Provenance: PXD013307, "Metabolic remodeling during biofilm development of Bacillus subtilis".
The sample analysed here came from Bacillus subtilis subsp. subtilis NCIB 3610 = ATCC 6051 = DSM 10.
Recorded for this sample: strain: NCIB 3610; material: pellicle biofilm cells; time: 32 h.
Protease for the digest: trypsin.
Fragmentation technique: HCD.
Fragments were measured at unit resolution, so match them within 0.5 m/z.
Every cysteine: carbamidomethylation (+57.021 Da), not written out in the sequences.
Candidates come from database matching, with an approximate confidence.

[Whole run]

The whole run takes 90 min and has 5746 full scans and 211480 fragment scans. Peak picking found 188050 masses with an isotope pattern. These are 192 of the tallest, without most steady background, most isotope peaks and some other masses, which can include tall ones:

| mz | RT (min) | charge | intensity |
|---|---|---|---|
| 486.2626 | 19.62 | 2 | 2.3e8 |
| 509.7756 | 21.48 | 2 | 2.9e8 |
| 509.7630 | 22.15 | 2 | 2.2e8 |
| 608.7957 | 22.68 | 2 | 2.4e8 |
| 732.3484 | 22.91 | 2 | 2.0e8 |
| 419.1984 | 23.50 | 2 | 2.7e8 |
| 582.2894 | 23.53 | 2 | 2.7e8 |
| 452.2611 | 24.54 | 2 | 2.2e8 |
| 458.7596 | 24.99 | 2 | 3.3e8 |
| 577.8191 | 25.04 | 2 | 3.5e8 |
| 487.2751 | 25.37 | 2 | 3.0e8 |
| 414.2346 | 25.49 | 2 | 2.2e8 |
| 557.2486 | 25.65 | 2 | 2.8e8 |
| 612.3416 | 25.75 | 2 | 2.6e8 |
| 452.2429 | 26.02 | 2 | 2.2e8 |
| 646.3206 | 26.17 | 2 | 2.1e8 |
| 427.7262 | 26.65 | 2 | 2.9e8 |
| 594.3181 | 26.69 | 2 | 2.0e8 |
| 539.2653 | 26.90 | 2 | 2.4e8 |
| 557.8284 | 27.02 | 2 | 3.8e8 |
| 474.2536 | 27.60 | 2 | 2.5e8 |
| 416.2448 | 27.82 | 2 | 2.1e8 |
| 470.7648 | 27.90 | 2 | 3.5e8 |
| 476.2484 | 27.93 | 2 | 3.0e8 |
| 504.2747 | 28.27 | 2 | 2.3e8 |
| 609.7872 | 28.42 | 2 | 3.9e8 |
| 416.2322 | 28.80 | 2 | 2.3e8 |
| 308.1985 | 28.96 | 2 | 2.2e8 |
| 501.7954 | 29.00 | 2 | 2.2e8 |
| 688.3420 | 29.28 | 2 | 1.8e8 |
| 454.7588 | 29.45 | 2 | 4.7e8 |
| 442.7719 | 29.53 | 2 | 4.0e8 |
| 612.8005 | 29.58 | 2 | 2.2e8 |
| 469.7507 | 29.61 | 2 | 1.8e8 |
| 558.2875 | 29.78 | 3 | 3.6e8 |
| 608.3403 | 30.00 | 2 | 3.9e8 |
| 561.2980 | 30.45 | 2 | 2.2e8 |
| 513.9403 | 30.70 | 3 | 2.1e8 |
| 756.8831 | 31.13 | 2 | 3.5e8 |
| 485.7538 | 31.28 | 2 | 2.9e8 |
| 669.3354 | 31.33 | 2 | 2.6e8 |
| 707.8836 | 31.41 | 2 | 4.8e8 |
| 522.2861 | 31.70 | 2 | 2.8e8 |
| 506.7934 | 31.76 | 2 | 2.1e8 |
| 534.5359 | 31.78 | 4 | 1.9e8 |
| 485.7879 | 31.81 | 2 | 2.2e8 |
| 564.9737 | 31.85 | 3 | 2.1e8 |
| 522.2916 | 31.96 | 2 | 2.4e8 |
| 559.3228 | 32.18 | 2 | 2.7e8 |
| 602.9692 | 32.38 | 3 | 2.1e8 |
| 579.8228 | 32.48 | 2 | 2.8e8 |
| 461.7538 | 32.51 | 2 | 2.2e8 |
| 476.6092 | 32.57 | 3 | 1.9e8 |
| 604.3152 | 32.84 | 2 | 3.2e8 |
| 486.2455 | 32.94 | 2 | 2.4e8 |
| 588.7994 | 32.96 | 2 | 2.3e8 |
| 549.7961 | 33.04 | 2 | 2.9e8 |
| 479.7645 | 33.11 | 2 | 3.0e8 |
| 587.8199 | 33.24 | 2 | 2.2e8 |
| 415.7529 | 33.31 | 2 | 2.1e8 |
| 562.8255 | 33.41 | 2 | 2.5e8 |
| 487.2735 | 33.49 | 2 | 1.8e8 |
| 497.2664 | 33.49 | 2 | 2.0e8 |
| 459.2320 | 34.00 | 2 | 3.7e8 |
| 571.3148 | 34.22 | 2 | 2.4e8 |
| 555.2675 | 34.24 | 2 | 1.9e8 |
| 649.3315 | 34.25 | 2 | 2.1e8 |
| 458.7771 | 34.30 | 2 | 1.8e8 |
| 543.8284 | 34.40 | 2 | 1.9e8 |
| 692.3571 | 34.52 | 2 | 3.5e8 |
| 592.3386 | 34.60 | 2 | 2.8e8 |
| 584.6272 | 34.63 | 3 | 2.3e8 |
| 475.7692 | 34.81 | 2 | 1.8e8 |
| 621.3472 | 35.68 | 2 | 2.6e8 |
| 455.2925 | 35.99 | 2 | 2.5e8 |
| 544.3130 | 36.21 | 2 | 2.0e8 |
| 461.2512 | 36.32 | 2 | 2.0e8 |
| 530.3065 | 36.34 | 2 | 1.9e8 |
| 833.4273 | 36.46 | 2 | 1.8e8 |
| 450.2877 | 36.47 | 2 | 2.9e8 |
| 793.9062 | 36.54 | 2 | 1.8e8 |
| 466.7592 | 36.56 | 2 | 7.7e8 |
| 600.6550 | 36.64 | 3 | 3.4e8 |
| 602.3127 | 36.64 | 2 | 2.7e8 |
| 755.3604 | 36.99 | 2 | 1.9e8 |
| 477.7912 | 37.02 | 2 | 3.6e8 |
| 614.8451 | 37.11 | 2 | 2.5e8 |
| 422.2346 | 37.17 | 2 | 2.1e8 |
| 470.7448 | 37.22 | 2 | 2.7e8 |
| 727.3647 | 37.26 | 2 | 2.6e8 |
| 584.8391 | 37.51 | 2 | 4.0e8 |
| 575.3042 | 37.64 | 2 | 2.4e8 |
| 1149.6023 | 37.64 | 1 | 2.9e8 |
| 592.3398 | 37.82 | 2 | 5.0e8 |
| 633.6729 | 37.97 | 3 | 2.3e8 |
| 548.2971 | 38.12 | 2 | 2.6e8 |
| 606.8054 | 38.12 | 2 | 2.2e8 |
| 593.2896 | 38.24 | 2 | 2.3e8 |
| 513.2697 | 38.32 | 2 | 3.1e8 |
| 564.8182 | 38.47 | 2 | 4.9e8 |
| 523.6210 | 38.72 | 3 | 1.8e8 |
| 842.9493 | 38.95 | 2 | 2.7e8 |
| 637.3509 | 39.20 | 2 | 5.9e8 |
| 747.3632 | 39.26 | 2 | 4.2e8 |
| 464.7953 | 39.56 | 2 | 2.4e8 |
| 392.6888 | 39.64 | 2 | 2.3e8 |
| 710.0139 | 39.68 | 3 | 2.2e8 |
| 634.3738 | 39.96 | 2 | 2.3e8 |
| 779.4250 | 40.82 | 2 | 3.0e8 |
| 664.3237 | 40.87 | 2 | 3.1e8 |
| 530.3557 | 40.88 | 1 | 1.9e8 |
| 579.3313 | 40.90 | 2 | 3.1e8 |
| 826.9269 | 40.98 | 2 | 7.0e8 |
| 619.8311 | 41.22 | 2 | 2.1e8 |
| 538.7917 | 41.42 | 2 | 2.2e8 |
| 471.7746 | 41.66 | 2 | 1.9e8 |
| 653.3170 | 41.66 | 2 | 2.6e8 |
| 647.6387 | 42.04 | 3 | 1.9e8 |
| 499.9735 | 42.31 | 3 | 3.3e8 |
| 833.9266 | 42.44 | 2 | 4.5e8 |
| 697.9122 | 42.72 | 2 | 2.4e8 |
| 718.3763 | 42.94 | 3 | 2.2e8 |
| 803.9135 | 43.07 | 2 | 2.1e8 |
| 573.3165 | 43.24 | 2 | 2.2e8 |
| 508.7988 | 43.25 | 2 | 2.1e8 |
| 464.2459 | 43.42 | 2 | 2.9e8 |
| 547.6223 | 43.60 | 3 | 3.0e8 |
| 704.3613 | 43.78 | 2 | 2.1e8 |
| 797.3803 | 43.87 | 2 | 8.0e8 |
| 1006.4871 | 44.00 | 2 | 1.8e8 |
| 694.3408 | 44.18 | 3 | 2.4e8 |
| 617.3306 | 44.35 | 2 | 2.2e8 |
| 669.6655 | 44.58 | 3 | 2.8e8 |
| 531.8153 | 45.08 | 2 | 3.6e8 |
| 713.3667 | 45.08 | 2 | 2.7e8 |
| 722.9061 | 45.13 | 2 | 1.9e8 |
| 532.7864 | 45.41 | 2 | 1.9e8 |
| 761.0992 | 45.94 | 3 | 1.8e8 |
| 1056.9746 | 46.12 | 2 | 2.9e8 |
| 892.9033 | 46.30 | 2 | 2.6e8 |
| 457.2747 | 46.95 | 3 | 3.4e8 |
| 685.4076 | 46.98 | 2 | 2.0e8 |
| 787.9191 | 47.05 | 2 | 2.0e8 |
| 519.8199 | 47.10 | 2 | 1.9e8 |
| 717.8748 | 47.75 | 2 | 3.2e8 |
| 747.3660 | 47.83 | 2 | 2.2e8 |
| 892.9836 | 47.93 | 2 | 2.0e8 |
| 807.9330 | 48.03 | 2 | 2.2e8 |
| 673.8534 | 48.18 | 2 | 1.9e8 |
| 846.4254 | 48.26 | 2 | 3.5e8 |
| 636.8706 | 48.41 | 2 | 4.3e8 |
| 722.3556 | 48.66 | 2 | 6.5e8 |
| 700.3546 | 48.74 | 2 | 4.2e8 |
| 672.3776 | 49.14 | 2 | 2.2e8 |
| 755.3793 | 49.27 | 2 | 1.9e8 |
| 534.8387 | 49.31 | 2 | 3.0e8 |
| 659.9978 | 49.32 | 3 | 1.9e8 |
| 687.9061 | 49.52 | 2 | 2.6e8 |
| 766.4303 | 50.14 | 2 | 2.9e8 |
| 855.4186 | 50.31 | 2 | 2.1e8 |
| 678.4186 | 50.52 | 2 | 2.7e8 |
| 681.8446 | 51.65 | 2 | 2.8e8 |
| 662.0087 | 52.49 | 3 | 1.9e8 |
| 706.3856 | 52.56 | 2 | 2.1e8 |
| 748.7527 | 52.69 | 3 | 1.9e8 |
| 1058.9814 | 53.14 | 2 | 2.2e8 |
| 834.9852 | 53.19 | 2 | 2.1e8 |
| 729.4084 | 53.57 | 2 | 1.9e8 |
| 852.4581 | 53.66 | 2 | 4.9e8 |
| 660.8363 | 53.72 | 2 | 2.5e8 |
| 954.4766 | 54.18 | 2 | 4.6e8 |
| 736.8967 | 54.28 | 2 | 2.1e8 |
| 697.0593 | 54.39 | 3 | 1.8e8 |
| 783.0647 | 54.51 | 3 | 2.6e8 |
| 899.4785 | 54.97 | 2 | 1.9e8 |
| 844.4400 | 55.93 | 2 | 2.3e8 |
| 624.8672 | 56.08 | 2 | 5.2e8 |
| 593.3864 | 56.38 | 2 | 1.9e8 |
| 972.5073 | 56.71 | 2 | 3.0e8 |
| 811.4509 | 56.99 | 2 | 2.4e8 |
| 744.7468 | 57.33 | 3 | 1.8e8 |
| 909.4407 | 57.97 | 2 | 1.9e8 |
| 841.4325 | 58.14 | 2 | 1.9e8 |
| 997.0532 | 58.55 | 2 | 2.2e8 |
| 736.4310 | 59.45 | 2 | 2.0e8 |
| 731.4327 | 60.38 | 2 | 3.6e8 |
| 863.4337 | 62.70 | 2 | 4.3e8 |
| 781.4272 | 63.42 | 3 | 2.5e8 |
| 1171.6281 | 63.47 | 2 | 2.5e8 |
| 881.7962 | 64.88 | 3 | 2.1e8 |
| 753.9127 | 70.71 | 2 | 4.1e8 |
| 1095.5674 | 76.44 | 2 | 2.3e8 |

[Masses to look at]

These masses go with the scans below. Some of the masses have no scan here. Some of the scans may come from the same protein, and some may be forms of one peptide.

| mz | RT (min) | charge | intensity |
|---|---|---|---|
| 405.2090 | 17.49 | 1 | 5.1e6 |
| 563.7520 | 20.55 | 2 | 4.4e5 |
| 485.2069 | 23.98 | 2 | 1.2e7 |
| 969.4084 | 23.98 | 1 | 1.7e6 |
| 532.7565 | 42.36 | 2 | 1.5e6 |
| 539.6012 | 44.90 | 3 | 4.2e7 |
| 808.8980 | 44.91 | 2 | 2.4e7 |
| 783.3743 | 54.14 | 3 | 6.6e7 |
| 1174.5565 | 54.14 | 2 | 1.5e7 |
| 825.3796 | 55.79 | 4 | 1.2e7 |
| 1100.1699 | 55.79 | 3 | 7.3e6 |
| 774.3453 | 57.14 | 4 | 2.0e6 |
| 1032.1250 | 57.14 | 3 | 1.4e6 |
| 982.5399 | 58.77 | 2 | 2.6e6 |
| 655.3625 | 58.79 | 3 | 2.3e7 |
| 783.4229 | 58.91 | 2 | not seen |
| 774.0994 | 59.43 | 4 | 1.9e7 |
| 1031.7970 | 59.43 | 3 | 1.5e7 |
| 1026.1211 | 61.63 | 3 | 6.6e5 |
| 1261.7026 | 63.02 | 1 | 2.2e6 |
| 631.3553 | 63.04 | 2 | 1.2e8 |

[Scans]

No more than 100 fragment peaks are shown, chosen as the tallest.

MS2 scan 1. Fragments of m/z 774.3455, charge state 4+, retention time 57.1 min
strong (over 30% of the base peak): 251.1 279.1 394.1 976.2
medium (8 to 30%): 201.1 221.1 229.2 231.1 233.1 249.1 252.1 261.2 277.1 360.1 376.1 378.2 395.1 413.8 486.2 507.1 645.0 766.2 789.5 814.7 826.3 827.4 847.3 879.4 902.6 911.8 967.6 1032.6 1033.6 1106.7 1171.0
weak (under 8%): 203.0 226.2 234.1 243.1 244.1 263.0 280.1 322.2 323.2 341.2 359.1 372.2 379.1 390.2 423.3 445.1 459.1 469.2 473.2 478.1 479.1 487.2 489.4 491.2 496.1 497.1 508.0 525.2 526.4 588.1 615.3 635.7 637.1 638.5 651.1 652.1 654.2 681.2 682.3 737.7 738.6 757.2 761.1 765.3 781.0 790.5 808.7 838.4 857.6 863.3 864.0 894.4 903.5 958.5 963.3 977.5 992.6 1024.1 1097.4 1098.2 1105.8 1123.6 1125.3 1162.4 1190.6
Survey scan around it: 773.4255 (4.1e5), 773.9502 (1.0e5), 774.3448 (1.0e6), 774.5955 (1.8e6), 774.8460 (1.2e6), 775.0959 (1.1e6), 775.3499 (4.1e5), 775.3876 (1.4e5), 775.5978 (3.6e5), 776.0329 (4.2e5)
Best match: DYDIFTEFIEEN(deam)GHIFCHPNEPQNK, fairly confident, 95%
Peak assignments: 261.2 (y2), 486.2 (y4), 615.3 (y5), 826.3 (y7), 413.8 (y7++), 963.3 (y8), 1123.6 (y9), 911.8 (y15++), 976.2 (y16++), 1032.6 (y17++), 1171.0 (y19++), 814.7 (y20+++), 279.1 (b2), 394.1 (b3), 507.1 (b4), 654.2 (b5), 378.2 (b6++), 376.1 (b3-H2O), 251.1 (a2), 789.5 (y13++ or b19+++), 847.3 (y14++ or b14-H2O++), 395.1 (b3 M+1), 487.2 (y4 M+1), 508.0 (b4 M+1), 827.4 (y7 M+1)

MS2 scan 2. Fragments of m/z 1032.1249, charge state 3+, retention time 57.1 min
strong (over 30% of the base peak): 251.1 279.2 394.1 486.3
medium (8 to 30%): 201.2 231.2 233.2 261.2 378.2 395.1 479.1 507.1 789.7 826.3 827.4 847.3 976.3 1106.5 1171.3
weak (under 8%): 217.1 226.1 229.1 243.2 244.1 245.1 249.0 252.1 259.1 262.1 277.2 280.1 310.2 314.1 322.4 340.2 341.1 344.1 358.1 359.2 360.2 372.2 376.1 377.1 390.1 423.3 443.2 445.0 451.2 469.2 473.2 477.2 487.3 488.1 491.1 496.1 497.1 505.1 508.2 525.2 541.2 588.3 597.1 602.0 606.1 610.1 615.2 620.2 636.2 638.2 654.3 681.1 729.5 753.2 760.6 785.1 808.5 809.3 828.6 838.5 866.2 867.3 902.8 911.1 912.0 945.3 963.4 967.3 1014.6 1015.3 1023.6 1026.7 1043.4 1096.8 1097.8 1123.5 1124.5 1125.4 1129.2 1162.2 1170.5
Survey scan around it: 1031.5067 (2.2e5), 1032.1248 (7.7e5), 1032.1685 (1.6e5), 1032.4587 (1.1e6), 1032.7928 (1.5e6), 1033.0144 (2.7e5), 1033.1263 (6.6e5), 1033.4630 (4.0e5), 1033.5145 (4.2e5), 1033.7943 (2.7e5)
The same neutral mass as scan 1, in a different charge state and at about the same time. Shared peaks include that scan's b6++, y2, y4, y5, y7, y8, y9 and y16++.
Best match: DYDIFTEFIEEN(deam)GHIFCHPNEPQNK, fairly confident, 85%
Peak assignments: 261.2 (y2), 486.3 (y4), 615.2 (y5), 826.3 (y7), 963.4 (y8), 1123.5 (y9), 976.3 (y16++), 279.2 (b2), 394.1 (b3), 507.1 (b4), 654.3 (b5), 378.2 (b6++), 251.1 (a2), 479.1 (a4), 789.7 (y13++ or b19+++), 847.3 (y14++ or b14-H2O++), 1106.5 (y9-NH3 or y18++), 395.1 (b3 M+1), 487.3 (y4 M+1), 508.2 (b4 M+1), 827.4 (y7 M+1), 1124.5 (y9 M+1)

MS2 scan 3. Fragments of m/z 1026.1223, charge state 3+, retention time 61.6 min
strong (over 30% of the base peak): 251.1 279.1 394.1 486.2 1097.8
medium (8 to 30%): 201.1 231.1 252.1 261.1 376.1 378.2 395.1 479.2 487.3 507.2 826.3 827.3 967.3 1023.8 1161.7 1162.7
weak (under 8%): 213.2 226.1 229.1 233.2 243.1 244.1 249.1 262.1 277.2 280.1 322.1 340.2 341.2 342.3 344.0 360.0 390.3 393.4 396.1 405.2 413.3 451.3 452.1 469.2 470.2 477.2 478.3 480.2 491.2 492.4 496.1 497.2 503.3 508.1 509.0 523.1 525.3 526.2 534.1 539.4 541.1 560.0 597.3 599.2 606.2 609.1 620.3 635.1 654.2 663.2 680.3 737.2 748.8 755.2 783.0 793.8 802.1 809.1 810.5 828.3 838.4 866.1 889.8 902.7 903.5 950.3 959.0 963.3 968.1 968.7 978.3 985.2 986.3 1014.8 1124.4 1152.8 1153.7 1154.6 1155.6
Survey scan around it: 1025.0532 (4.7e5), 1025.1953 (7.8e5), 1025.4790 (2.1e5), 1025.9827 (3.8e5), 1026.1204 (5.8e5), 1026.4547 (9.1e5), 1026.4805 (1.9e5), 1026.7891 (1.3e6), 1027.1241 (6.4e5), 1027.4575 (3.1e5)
Against scan 2, this peptide measures about 18.01 Da lighter. Shared peaks include that scan's b2, b3, b4, b5, b6++, y2, y4 and y7. Shifted by that mass, divided by the ion's charge: that scan's y16++ to 967.3.
Best match: DYDIFTEFIEEN(-nh3)GHIFCHPNEPQNK, leaning, 65%
Peak assignments: 261.1 (y2), 486.2 (y4), 826.3 (y7), 967.3 (y16++), 1023.8 (y17++), 1161.7 (y19++), 279.1 (b2), 394.1 (b3), 507.2 (b4), 654.2 (b5), 755.2 (b6), 378.2 (b6++), 469.2 (y4-NH3), 376.1 (b3-H2O), 737.2 (b6-H2O), 251.1 (a2), 479.2 (a4), 395.1 (b3 M+1), 487.3 (y4 M+1), 508.1 (b4 M+1), 827.3 (y7 M+1)

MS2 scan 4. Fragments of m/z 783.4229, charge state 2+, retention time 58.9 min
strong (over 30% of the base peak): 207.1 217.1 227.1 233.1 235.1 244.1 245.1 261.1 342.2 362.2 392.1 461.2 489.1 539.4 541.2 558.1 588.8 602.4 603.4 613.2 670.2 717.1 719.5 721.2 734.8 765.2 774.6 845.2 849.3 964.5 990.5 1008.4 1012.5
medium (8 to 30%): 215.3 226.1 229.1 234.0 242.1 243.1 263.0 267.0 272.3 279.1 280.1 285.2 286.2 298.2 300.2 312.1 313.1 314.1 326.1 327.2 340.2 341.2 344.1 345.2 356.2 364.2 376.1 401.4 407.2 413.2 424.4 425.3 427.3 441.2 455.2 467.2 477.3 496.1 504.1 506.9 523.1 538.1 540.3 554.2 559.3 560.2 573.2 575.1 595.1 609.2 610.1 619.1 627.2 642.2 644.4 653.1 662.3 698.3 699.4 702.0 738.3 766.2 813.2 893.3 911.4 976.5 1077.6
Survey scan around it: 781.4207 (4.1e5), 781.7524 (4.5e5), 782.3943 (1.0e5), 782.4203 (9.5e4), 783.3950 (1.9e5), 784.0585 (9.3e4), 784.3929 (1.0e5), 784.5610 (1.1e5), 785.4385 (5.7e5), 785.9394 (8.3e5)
Best match: PPFFIDKYPVTNK, confident, 99%
Peak assignments: 261.1 (y2), 362.2 (y3), 461.2 (y4), 558.1 (y5), 721.2 (y6), 849.3 (y7), 964.5 (y8), 1077.6 (y9), 539.4 (y9++), 734.8 (y12++), 342.2 (b3), 489.1 (b4), 602.4 (b5), 717.1 (b6), 845.2 (b7), 1008.4 (b8), 243.1 (y2-H2O), 344.1 (y3-H2O), 774.6 (precursor-H2O++), 559.3 (y5 M+1)

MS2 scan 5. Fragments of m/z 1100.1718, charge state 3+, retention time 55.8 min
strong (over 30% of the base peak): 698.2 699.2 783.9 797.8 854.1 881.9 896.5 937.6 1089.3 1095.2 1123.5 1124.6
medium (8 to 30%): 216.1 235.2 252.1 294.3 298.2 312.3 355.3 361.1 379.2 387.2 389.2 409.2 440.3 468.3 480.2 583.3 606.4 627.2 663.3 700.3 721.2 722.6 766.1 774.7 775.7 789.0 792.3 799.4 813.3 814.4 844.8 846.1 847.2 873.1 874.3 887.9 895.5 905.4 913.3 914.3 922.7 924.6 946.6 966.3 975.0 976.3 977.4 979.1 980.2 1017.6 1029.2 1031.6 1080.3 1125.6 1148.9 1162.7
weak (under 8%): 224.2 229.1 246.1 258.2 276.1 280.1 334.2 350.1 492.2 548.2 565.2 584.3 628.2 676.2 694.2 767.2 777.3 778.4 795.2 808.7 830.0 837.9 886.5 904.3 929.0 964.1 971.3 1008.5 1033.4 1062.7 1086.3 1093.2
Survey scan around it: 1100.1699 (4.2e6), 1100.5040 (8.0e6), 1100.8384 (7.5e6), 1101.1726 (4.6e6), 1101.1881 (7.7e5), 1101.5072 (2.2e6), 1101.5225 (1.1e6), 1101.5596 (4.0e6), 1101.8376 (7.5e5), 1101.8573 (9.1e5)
Best match: NTYWDDRYLDNHPVTGIDFYDAFAYAR, confident, 99%
Peak assignments: 246.1 (y2), 409.2 (y3), 480.2 (y4), 627.2 (y5), 698.2 (y6), 813.3 (y7), 976.3 (y8), 1123.5 (y9), 676.2 (y11++), 979.1 (y17++), 1093.2 (y19++), 216.1 (b2), 379.2 (b3), 565.2 (b4), 795.2 (b6), 797.8 (b12++), 846.1 (b13++), 895.5 (b14++), 229.1 (y2-NH3), 361.1 (b3-H2O), 548.2 (b4-NH3), 777.3 (b6-H2O), 699.2 (y6 M+1), 977.4 (y8 M+1)

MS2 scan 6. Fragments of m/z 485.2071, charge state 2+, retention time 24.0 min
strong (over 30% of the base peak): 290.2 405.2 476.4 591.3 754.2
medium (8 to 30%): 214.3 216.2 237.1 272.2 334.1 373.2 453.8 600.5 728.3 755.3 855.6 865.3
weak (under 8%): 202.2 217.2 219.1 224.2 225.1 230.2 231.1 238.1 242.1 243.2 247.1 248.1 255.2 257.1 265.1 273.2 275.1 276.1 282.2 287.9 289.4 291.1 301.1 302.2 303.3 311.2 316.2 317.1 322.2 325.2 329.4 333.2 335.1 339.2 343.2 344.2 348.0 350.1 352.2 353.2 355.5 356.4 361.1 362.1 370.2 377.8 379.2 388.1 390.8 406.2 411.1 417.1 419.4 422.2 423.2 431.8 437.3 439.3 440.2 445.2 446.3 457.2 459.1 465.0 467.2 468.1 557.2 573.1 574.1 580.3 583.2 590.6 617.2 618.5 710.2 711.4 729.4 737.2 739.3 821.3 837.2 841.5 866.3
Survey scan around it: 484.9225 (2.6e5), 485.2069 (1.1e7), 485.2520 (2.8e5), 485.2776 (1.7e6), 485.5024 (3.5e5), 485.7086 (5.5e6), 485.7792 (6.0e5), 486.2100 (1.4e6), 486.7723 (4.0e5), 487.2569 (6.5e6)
Best match: NTYWDDR, confident, 99%
Peak assignments: 290.2 (y2), 405.2 (y3), 591.3 (y4), 754.2 (y5), 216.2 (b2), 379.2 (b3), 272.2 (y2-H2O), 361.1 (b3-H2O), 476.4 (precursor-H2O++), 406.2 (y3 M+1), 755.3 (y5 M+1)

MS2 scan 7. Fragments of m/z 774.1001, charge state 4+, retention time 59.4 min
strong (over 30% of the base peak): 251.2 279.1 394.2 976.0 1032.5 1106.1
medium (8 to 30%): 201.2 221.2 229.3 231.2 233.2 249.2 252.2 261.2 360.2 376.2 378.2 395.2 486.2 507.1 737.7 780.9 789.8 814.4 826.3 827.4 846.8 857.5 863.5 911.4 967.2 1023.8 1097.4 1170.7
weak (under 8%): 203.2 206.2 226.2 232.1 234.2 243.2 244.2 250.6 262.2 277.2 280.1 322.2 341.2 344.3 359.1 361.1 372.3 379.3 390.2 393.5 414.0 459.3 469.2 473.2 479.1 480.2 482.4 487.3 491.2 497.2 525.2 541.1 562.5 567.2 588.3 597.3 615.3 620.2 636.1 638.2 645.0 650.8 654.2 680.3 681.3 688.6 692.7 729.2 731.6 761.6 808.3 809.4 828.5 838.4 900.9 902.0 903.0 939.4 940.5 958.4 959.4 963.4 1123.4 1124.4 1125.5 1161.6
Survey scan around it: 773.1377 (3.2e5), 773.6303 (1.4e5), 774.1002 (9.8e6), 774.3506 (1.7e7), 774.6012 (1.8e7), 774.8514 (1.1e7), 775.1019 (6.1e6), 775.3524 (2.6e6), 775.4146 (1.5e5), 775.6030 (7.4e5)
Against scan 2, this peptide measures about 0.98 Da lighter. Shared peaks include that scan's b5, b6++, y2, y4, y5, y7, y8 and y9.
Best match: DYDIFTEFIEENGHIFCHPNEPQNK, confident, 99%
Peak assignments: 261.2 (y2), 486.2 (y4), 615.3 (y5), 826.3 (y7), 963.4 (y8), 1123.4 (y9), 789.8 (y13++), 737.7 (y18+++), 814.4 (y20+++), 863.5 (y21+++), 279.1 (b2), 394.2 (b3), 507.1 (b4), 654.2 (b5), 378.2 (b6++), 243.2 (y2-H2O), 372.3 (y3-NH3), 469.2 (y4-NH3), 376.2 (b3-H2O), 251.2 (a2), 846.8 (y14++ or b14-H2O++), 395.2 (b3 M+1), 487.3 (y4 M+1), 827.4 (y7 M+1)

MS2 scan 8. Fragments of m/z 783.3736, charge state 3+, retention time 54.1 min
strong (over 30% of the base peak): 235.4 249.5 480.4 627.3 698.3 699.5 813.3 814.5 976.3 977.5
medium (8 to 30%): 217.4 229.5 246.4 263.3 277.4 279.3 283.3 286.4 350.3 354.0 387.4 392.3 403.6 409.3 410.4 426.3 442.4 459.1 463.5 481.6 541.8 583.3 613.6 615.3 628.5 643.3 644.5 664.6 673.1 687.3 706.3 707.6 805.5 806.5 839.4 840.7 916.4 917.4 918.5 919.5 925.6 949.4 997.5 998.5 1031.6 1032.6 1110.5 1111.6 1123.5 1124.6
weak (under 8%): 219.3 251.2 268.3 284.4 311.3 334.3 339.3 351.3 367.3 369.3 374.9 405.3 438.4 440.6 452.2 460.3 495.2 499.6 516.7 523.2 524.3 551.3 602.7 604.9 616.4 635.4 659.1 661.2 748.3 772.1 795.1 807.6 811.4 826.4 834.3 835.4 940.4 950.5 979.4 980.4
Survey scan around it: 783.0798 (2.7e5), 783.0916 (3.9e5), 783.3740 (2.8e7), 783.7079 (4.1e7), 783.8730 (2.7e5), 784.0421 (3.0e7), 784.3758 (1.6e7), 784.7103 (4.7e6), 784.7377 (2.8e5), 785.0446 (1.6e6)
Against scan 5, this peptide measures about 950.39 Da lighter. Shared peaks include that scan's y3, y4, y5, y6, y7, y8 and y9.
Best match: YLDNHPVTGIDFYDAFAYAR, confident, 99%
Peak assignments: 409.3 (y3), 480.4 (y4), 627.3 (y5), 698.3 (y6), 813.3 (y7), 976.3 (y8), 1123.5 (y9), 643.3 (b5), 839.4 (b7), 940.4 (b8), 997.5 (b9), 1110.5 (b10), 613.6 (b11++), 687.3 (b12++), 811.4 (a7), 615.3 (a5 or y16+++), 410.4 (y3 M+1), 628.5 (y5 M+1), 699.5 (y6 M+1), 814.5 (y7 M+1), 998.5 (b9 M+1)

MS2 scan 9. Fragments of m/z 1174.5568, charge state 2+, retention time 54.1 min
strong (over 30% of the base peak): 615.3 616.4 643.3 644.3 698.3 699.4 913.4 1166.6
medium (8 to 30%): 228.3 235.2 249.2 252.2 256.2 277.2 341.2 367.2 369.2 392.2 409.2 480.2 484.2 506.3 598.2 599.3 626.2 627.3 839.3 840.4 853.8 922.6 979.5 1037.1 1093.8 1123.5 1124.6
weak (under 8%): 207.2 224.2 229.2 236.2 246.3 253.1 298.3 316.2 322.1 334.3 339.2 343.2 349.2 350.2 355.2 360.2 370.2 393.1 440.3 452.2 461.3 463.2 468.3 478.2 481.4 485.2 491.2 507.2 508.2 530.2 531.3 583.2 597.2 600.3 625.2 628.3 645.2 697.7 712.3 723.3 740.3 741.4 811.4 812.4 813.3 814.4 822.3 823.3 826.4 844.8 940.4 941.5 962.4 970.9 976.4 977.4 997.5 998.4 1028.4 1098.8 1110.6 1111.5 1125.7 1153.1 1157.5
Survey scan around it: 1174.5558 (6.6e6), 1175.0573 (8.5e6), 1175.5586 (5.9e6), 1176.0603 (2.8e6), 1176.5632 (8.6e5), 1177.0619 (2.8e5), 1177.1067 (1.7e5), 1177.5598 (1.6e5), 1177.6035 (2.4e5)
The same neutral mass as scan 8, in a different charge state and at about the same time. Shared peaks include scan 8's b10, y3, y4, y5, y6, y7, y8 and y9.
Best match: YLDNHPVTGIDFYDAFAYAR, confident, 99%
Peak assignments: 409.2 (y3), 480.2 (y4), 627.3 (y5), 698.3 (y6), 813.3 (y7), 976.4 (y8), 1123.5 (y9), 277.2 (b2), 392.2 (b3), 506.3 (b4), 643.3 (b5), 740.3 (b6), 839.3 (b7), 940.4 (b8), 997.5 (b9), 1110.6 (b10), 463.2 (y4-NH3), 625.2 (b5-H2O), 626.2 (b5-NH3), 723.3 (b6-NH3), 822.3 (b7-NH3), 979.5 (b9-H2O), 249.2 (a2), 478.2 (a4), 615.3 (a5), 712.3 (a6), 811.4 (a7), 481.4 (y4 M+1), 507.2 (b4 M+1), 628.3 (y5 M+1), 644.3 (b5 M+1), 699.4 (y6 M+1), 741.4 (b6 M+1), 814.4 (y7 M+1), 840.4 (b7 M+1)

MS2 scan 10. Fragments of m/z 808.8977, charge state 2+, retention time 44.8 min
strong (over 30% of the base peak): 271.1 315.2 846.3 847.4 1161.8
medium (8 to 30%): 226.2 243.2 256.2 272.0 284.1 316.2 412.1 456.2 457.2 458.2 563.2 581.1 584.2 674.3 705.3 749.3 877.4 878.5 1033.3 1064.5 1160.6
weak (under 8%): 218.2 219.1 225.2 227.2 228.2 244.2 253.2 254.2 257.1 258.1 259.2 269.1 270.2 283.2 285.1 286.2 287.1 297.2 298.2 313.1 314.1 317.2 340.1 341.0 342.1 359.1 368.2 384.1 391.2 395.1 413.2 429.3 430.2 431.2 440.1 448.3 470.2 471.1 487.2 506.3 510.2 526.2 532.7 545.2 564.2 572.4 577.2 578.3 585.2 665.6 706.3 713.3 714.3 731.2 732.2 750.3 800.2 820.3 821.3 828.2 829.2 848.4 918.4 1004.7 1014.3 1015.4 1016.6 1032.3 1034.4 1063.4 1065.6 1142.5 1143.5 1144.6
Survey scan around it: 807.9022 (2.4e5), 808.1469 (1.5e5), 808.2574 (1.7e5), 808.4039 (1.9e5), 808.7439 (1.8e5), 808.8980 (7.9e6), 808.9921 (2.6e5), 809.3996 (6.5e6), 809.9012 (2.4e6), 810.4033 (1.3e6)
Best match: GNVWPWGDKFDPAK, confident, 99%
Peak assignments: 218.2 (y2), 315.2 (y3), 430.2 (y4), 577.2 (y5), 705.3 (y6), 877.4 (y8), 1063.4 (y9), 1160.6 (y10), 674.3 (y11++), 271.1 (b3), 457.2 (b4), 297.2 (y3-H2O), 412.1 (y4-H2O), 1143.5 (y10-NH3), 440.1 (b4-NH3), 243.2 (a3), 429.3 (a4), 431.2 (y4 M+1), 1144.6 (y10-NH3 M+1)

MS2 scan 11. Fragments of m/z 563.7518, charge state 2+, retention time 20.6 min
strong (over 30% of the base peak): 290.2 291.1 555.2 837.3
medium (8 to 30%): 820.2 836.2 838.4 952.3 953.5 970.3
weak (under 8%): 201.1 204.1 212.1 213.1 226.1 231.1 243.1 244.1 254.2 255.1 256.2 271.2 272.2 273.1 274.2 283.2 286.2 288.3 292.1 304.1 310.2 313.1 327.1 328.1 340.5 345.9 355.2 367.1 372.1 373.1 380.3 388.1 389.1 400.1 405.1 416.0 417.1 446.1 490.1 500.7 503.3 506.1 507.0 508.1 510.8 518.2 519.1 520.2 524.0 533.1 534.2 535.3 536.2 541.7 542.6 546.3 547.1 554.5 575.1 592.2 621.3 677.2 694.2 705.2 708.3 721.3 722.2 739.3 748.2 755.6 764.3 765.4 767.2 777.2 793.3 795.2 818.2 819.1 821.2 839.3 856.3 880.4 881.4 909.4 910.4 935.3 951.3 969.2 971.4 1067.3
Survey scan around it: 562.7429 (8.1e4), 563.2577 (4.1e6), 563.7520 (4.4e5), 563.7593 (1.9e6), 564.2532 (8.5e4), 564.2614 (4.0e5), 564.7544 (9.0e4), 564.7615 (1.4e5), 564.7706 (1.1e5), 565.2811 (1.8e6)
Best match: unidentified

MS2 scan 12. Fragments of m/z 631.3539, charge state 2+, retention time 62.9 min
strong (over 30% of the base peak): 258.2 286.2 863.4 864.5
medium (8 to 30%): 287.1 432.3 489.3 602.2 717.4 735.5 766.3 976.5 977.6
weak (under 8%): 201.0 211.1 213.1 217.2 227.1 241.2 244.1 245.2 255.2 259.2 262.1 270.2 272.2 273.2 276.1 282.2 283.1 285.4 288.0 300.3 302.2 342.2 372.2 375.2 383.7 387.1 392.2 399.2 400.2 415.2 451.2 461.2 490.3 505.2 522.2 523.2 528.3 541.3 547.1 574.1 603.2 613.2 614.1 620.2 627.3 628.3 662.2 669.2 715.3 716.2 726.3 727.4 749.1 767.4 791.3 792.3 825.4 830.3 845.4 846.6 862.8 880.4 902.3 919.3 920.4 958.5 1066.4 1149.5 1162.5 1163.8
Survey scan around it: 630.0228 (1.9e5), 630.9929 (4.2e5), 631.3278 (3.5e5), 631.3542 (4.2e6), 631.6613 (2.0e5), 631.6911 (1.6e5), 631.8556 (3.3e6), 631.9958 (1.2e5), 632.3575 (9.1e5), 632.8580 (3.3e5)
Best match: VWLPPFFIDK, confident, 99%
Peak assignments: 262.1 (y2), 375.2 (y3), 522.2 (y4), 669.2 (y5), 766.3 (y6), 383.7 (y6++), 863.4 (y7), 432.3 (y7++), 976.5 (y8), 489.3 (y8++), 286.2 (b2), 399.2 (b3), 845.4 (y7-H2O), 258.2 (a2), 400.2 (b3 M+1), 523.2 (y4 M+1), 767.4 (y6 M+1), 846.6 (y7-H2O M+1), 864.5 (y7 M+1), 977.6 (y8 M+1)

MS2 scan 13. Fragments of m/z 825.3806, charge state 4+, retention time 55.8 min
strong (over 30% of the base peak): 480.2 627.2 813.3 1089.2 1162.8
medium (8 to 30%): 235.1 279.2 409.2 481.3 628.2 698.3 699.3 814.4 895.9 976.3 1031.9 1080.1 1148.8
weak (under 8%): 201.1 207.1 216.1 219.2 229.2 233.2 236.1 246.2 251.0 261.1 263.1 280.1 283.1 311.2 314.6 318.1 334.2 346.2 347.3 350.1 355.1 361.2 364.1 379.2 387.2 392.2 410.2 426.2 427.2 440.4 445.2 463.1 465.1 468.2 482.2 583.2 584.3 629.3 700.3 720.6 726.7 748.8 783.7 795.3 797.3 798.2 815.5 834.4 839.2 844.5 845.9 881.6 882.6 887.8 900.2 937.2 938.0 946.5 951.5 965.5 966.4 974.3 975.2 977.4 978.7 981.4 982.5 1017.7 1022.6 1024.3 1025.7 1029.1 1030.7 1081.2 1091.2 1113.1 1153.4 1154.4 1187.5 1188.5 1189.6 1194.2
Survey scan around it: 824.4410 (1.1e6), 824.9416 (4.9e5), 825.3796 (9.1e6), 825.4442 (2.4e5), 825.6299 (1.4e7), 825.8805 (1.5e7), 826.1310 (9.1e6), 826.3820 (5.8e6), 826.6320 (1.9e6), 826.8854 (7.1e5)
Same neutral mass as scan 5, at another charge and at about the same time. Recurring here: scan 5's b3, y2, y3, y4, y5, y6, y7 and y8.
Best match: NTYWDDRYLDNHPVTGIDFYDAFAYAR, confident, 99%
Peak assignments: 246.2 (y2), 409.2 (y3), 480.2 (y4), 627.2 (y5), 698.3 (y6), 813.3 (y7), 976.3 (y8), 216.1 (b2), 379.2 (b3), 392.2 (y3-NH3), 463.1 (y4-NH3), 410.2 (y3 M+1), 481.3 (y4 M+1), 628.2 (y5 M+1), 699.3 (y6 M+1), 814.4 (y7 M+1)

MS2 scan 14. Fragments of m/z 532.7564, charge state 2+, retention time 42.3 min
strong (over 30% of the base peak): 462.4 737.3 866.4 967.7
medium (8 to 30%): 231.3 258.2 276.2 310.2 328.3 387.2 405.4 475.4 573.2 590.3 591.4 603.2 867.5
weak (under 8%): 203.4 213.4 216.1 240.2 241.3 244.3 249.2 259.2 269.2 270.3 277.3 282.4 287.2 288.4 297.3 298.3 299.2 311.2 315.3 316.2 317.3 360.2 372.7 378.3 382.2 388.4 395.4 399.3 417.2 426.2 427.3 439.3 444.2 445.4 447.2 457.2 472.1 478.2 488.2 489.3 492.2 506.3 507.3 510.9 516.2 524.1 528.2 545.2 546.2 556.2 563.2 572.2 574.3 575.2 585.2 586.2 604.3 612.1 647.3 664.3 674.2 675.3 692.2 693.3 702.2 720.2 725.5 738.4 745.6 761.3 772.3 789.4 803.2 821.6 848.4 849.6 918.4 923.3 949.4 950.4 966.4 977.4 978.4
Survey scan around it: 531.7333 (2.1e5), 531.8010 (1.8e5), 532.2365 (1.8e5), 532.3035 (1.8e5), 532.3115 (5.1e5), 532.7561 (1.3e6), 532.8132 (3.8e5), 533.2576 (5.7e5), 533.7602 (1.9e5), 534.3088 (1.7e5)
Best match: PTEFQWEK, confident, 99%
Peak assignments: 276.2 (y2), 462.4 (y3), 590.3 (y4), 737.3 (y5), 866.4 (y6), 967.7 (y7), 328.3 (b3), 603.2 (b5), 789.4 (b6), 918.4 (b7), 258.2 (y2-H2O), 573.2 (y4-NH3), 848.4 (y6-H2O), 310.2 (b3-H2O), 475.4 (b4 or y7-H2O++), 574.3 (y4-NH3 M+1), 604.3 (b5 M+1), 738.4 (y5 M+1), 867.5 (y6 M+1)

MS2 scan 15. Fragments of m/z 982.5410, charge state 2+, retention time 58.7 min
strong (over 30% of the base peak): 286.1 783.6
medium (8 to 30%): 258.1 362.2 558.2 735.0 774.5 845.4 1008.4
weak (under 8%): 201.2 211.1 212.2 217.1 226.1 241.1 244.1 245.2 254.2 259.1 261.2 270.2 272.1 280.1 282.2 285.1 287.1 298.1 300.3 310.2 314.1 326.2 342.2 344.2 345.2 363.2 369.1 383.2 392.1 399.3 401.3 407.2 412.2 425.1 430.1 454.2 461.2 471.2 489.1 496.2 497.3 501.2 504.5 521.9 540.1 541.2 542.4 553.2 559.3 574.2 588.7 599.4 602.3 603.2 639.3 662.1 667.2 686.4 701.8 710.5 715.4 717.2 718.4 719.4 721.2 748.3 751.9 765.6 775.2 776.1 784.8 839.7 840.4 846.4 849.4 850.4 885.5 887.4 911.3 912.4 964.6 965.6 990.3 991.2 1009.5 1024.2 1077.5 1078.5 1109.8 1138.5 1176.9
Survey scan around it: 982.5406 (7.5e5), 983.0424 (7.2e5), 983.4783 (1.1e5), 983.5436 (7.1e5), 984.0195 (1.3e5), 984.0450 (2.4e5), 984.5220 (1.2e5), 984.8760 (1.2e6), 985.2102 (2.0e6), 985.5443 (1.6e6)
Compared with scan 4, the neutral mass is about 398.24 Da heavier. The peaks in common include scan 4's y2, y3, y4, y5, y7, y8 and y12++.
Best match: VWLPPFFIDKYPVTNK, confident, 99%
Peak assignments: 261.2 (y2), 362.2 (y3), 461.2 (y4), 558.2 (y5), 849.4 (y7), 964.6 (y8), 686.4 (y11++), 735.0 (y12++), 783.6 (y13++), 286.1 (b2), 399.3 (b3), 244.1 (y2-NH3), 541.2 (y5-NH3), 774.5 (y13-H2O++), 258.1 (a2), 363.2 (y3 M+1), 542.4 (y5-NH3 M+1), 559.3 (y5 M+1), 850.4 (y7 M+1), 965.6 (y8 M+1)

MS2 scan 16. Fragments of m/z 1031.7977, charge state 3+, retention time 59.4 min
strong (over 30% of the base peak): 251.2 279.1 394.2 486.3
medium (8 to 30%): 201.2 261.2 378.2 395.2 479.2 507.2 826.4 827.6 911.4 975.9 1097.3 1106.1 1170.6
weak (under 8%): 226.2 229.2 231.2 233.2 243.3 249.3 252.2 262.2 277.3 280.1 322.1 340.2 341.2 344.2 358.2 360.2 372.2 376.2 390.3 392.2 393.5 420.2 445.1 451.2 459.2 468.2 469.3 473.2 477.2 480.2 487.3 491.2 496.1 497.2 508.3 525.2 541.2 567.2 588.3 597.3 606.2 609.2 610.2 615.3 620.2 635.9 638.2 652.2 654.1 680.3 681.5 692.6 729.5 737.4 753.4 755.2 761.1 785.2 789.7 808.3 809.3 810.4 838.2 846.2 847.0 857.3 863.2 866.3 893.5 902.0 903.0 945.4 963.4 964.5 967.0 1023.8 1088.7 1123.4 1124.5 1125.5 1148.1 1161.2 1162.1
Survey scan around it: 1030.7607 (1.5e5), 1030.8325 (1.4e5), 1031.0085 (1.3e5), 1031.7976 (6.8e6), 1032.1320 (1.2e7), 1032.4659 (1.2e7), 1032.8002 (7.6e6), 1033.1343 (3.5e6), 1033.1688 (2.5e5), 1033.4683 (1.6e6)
The same neutral mass as scan 7, in a different charge state and at about the same time. The peaks in common include that scan's b4, b6++, y2, y4, y5, y7, y8 and y9.
Best match: DYDIFTEFIEENGHIFCHPNEPQNK, confident, 99%
Peak assignments: 261.2 (y2), 486.3 (y4), 615.3 (y5), 826.4 (y7), 963.4 (y8), 1123.4 (y9), 911.4 (y15++), 975.9 (y16++), 279.1 (b2), 394.2 (b3), 507.2 (b4), 378.2 (b6++), 372.2 (y3-NH3), 469.3 (y4-NH3), 597.3 (y5-H2O), 251.2 (a2), 479.2 (a4), 395.2 (b3 M+1), 487.3 (y4 M+1), 508.3 (b4 M+1), 964.5 (y8 M+1)

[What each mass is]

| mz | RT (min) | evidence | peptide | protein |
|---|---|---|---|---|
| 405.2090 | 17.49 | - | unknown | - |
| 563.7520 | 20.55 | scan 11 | unknown | - |
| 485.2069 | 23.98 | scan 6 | NTYWDDR | yfmG |
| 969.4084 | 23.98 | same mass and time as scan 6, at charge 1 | NTYWDDR | yfmG |
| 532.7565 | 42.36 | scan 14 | PTEFQWEK | yfmG |
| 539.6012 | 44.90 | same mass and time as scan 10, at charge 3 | GNVWPWGDKFDPAK | yfmG |
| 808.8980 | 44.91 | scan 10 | GNVWPWGDKFDPAK | yfmG |
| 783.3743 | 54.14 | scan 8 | YLDNHPVTGIDFYDAFAYAR | yfmG |
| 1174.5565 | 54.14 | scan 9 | YLDNHPVTGIDFYDAFAYAR | yfmG |
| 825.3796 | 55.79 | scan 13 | NTYWDDRYLDNHPVTGIDFYDAFAYAR | yfmG |
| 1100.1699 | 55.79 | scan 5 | NTYWDDRYLDNHPVTGIDFYDAFAYAR | yfmG |
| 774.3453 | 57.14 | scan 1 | DYDIFTEFIEEN(deam)GHIFCHPNEPQNK | yfmG |
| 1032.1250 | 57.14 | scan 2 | DYDIFTEFIEEN(deam)GHIFCHPNEPQNK | yfmG |
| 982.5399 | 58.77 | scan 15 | VWLPPFFIDKYPVTNK | yfmG |
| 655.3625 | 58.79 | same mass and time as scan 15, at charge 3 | VWLPPFFIDKYPVTNK | yfmG |
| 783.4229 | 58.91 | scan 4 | PPFFIDKYPVTNK | yfmG |
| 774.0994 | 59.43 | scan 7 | DYDIFTEFIEENGHIFCHPNEPQNK | yfmG |
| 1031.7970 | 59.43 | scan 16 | DYDIFTEFIEENGHIFCHPNEPQNK | yfmG |
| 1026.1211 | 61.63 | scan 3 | DYDIFTEFIEEN(-nh3)GHIFCHPNEPQNK (uncertain) | yfmG, if the peptide is right |
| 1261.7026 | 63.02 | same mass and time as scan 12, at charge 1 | VWLPPFFIDK | yfmG |
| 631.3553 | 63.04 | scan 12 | VWLPPFFIDK | yfmG |

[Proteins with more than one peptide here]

- Scans 1, 2, 4, 5, 6, 7, 8, 9, 10, 12, 13, 14, 15 and 16: 9 peptides of Uncharacterized protein YfmG (yfmG, O34722). These scans cover residues 238-278, 283-309, 316-323 and 330-343 of its 487 residues. Scan 3 may belong here too.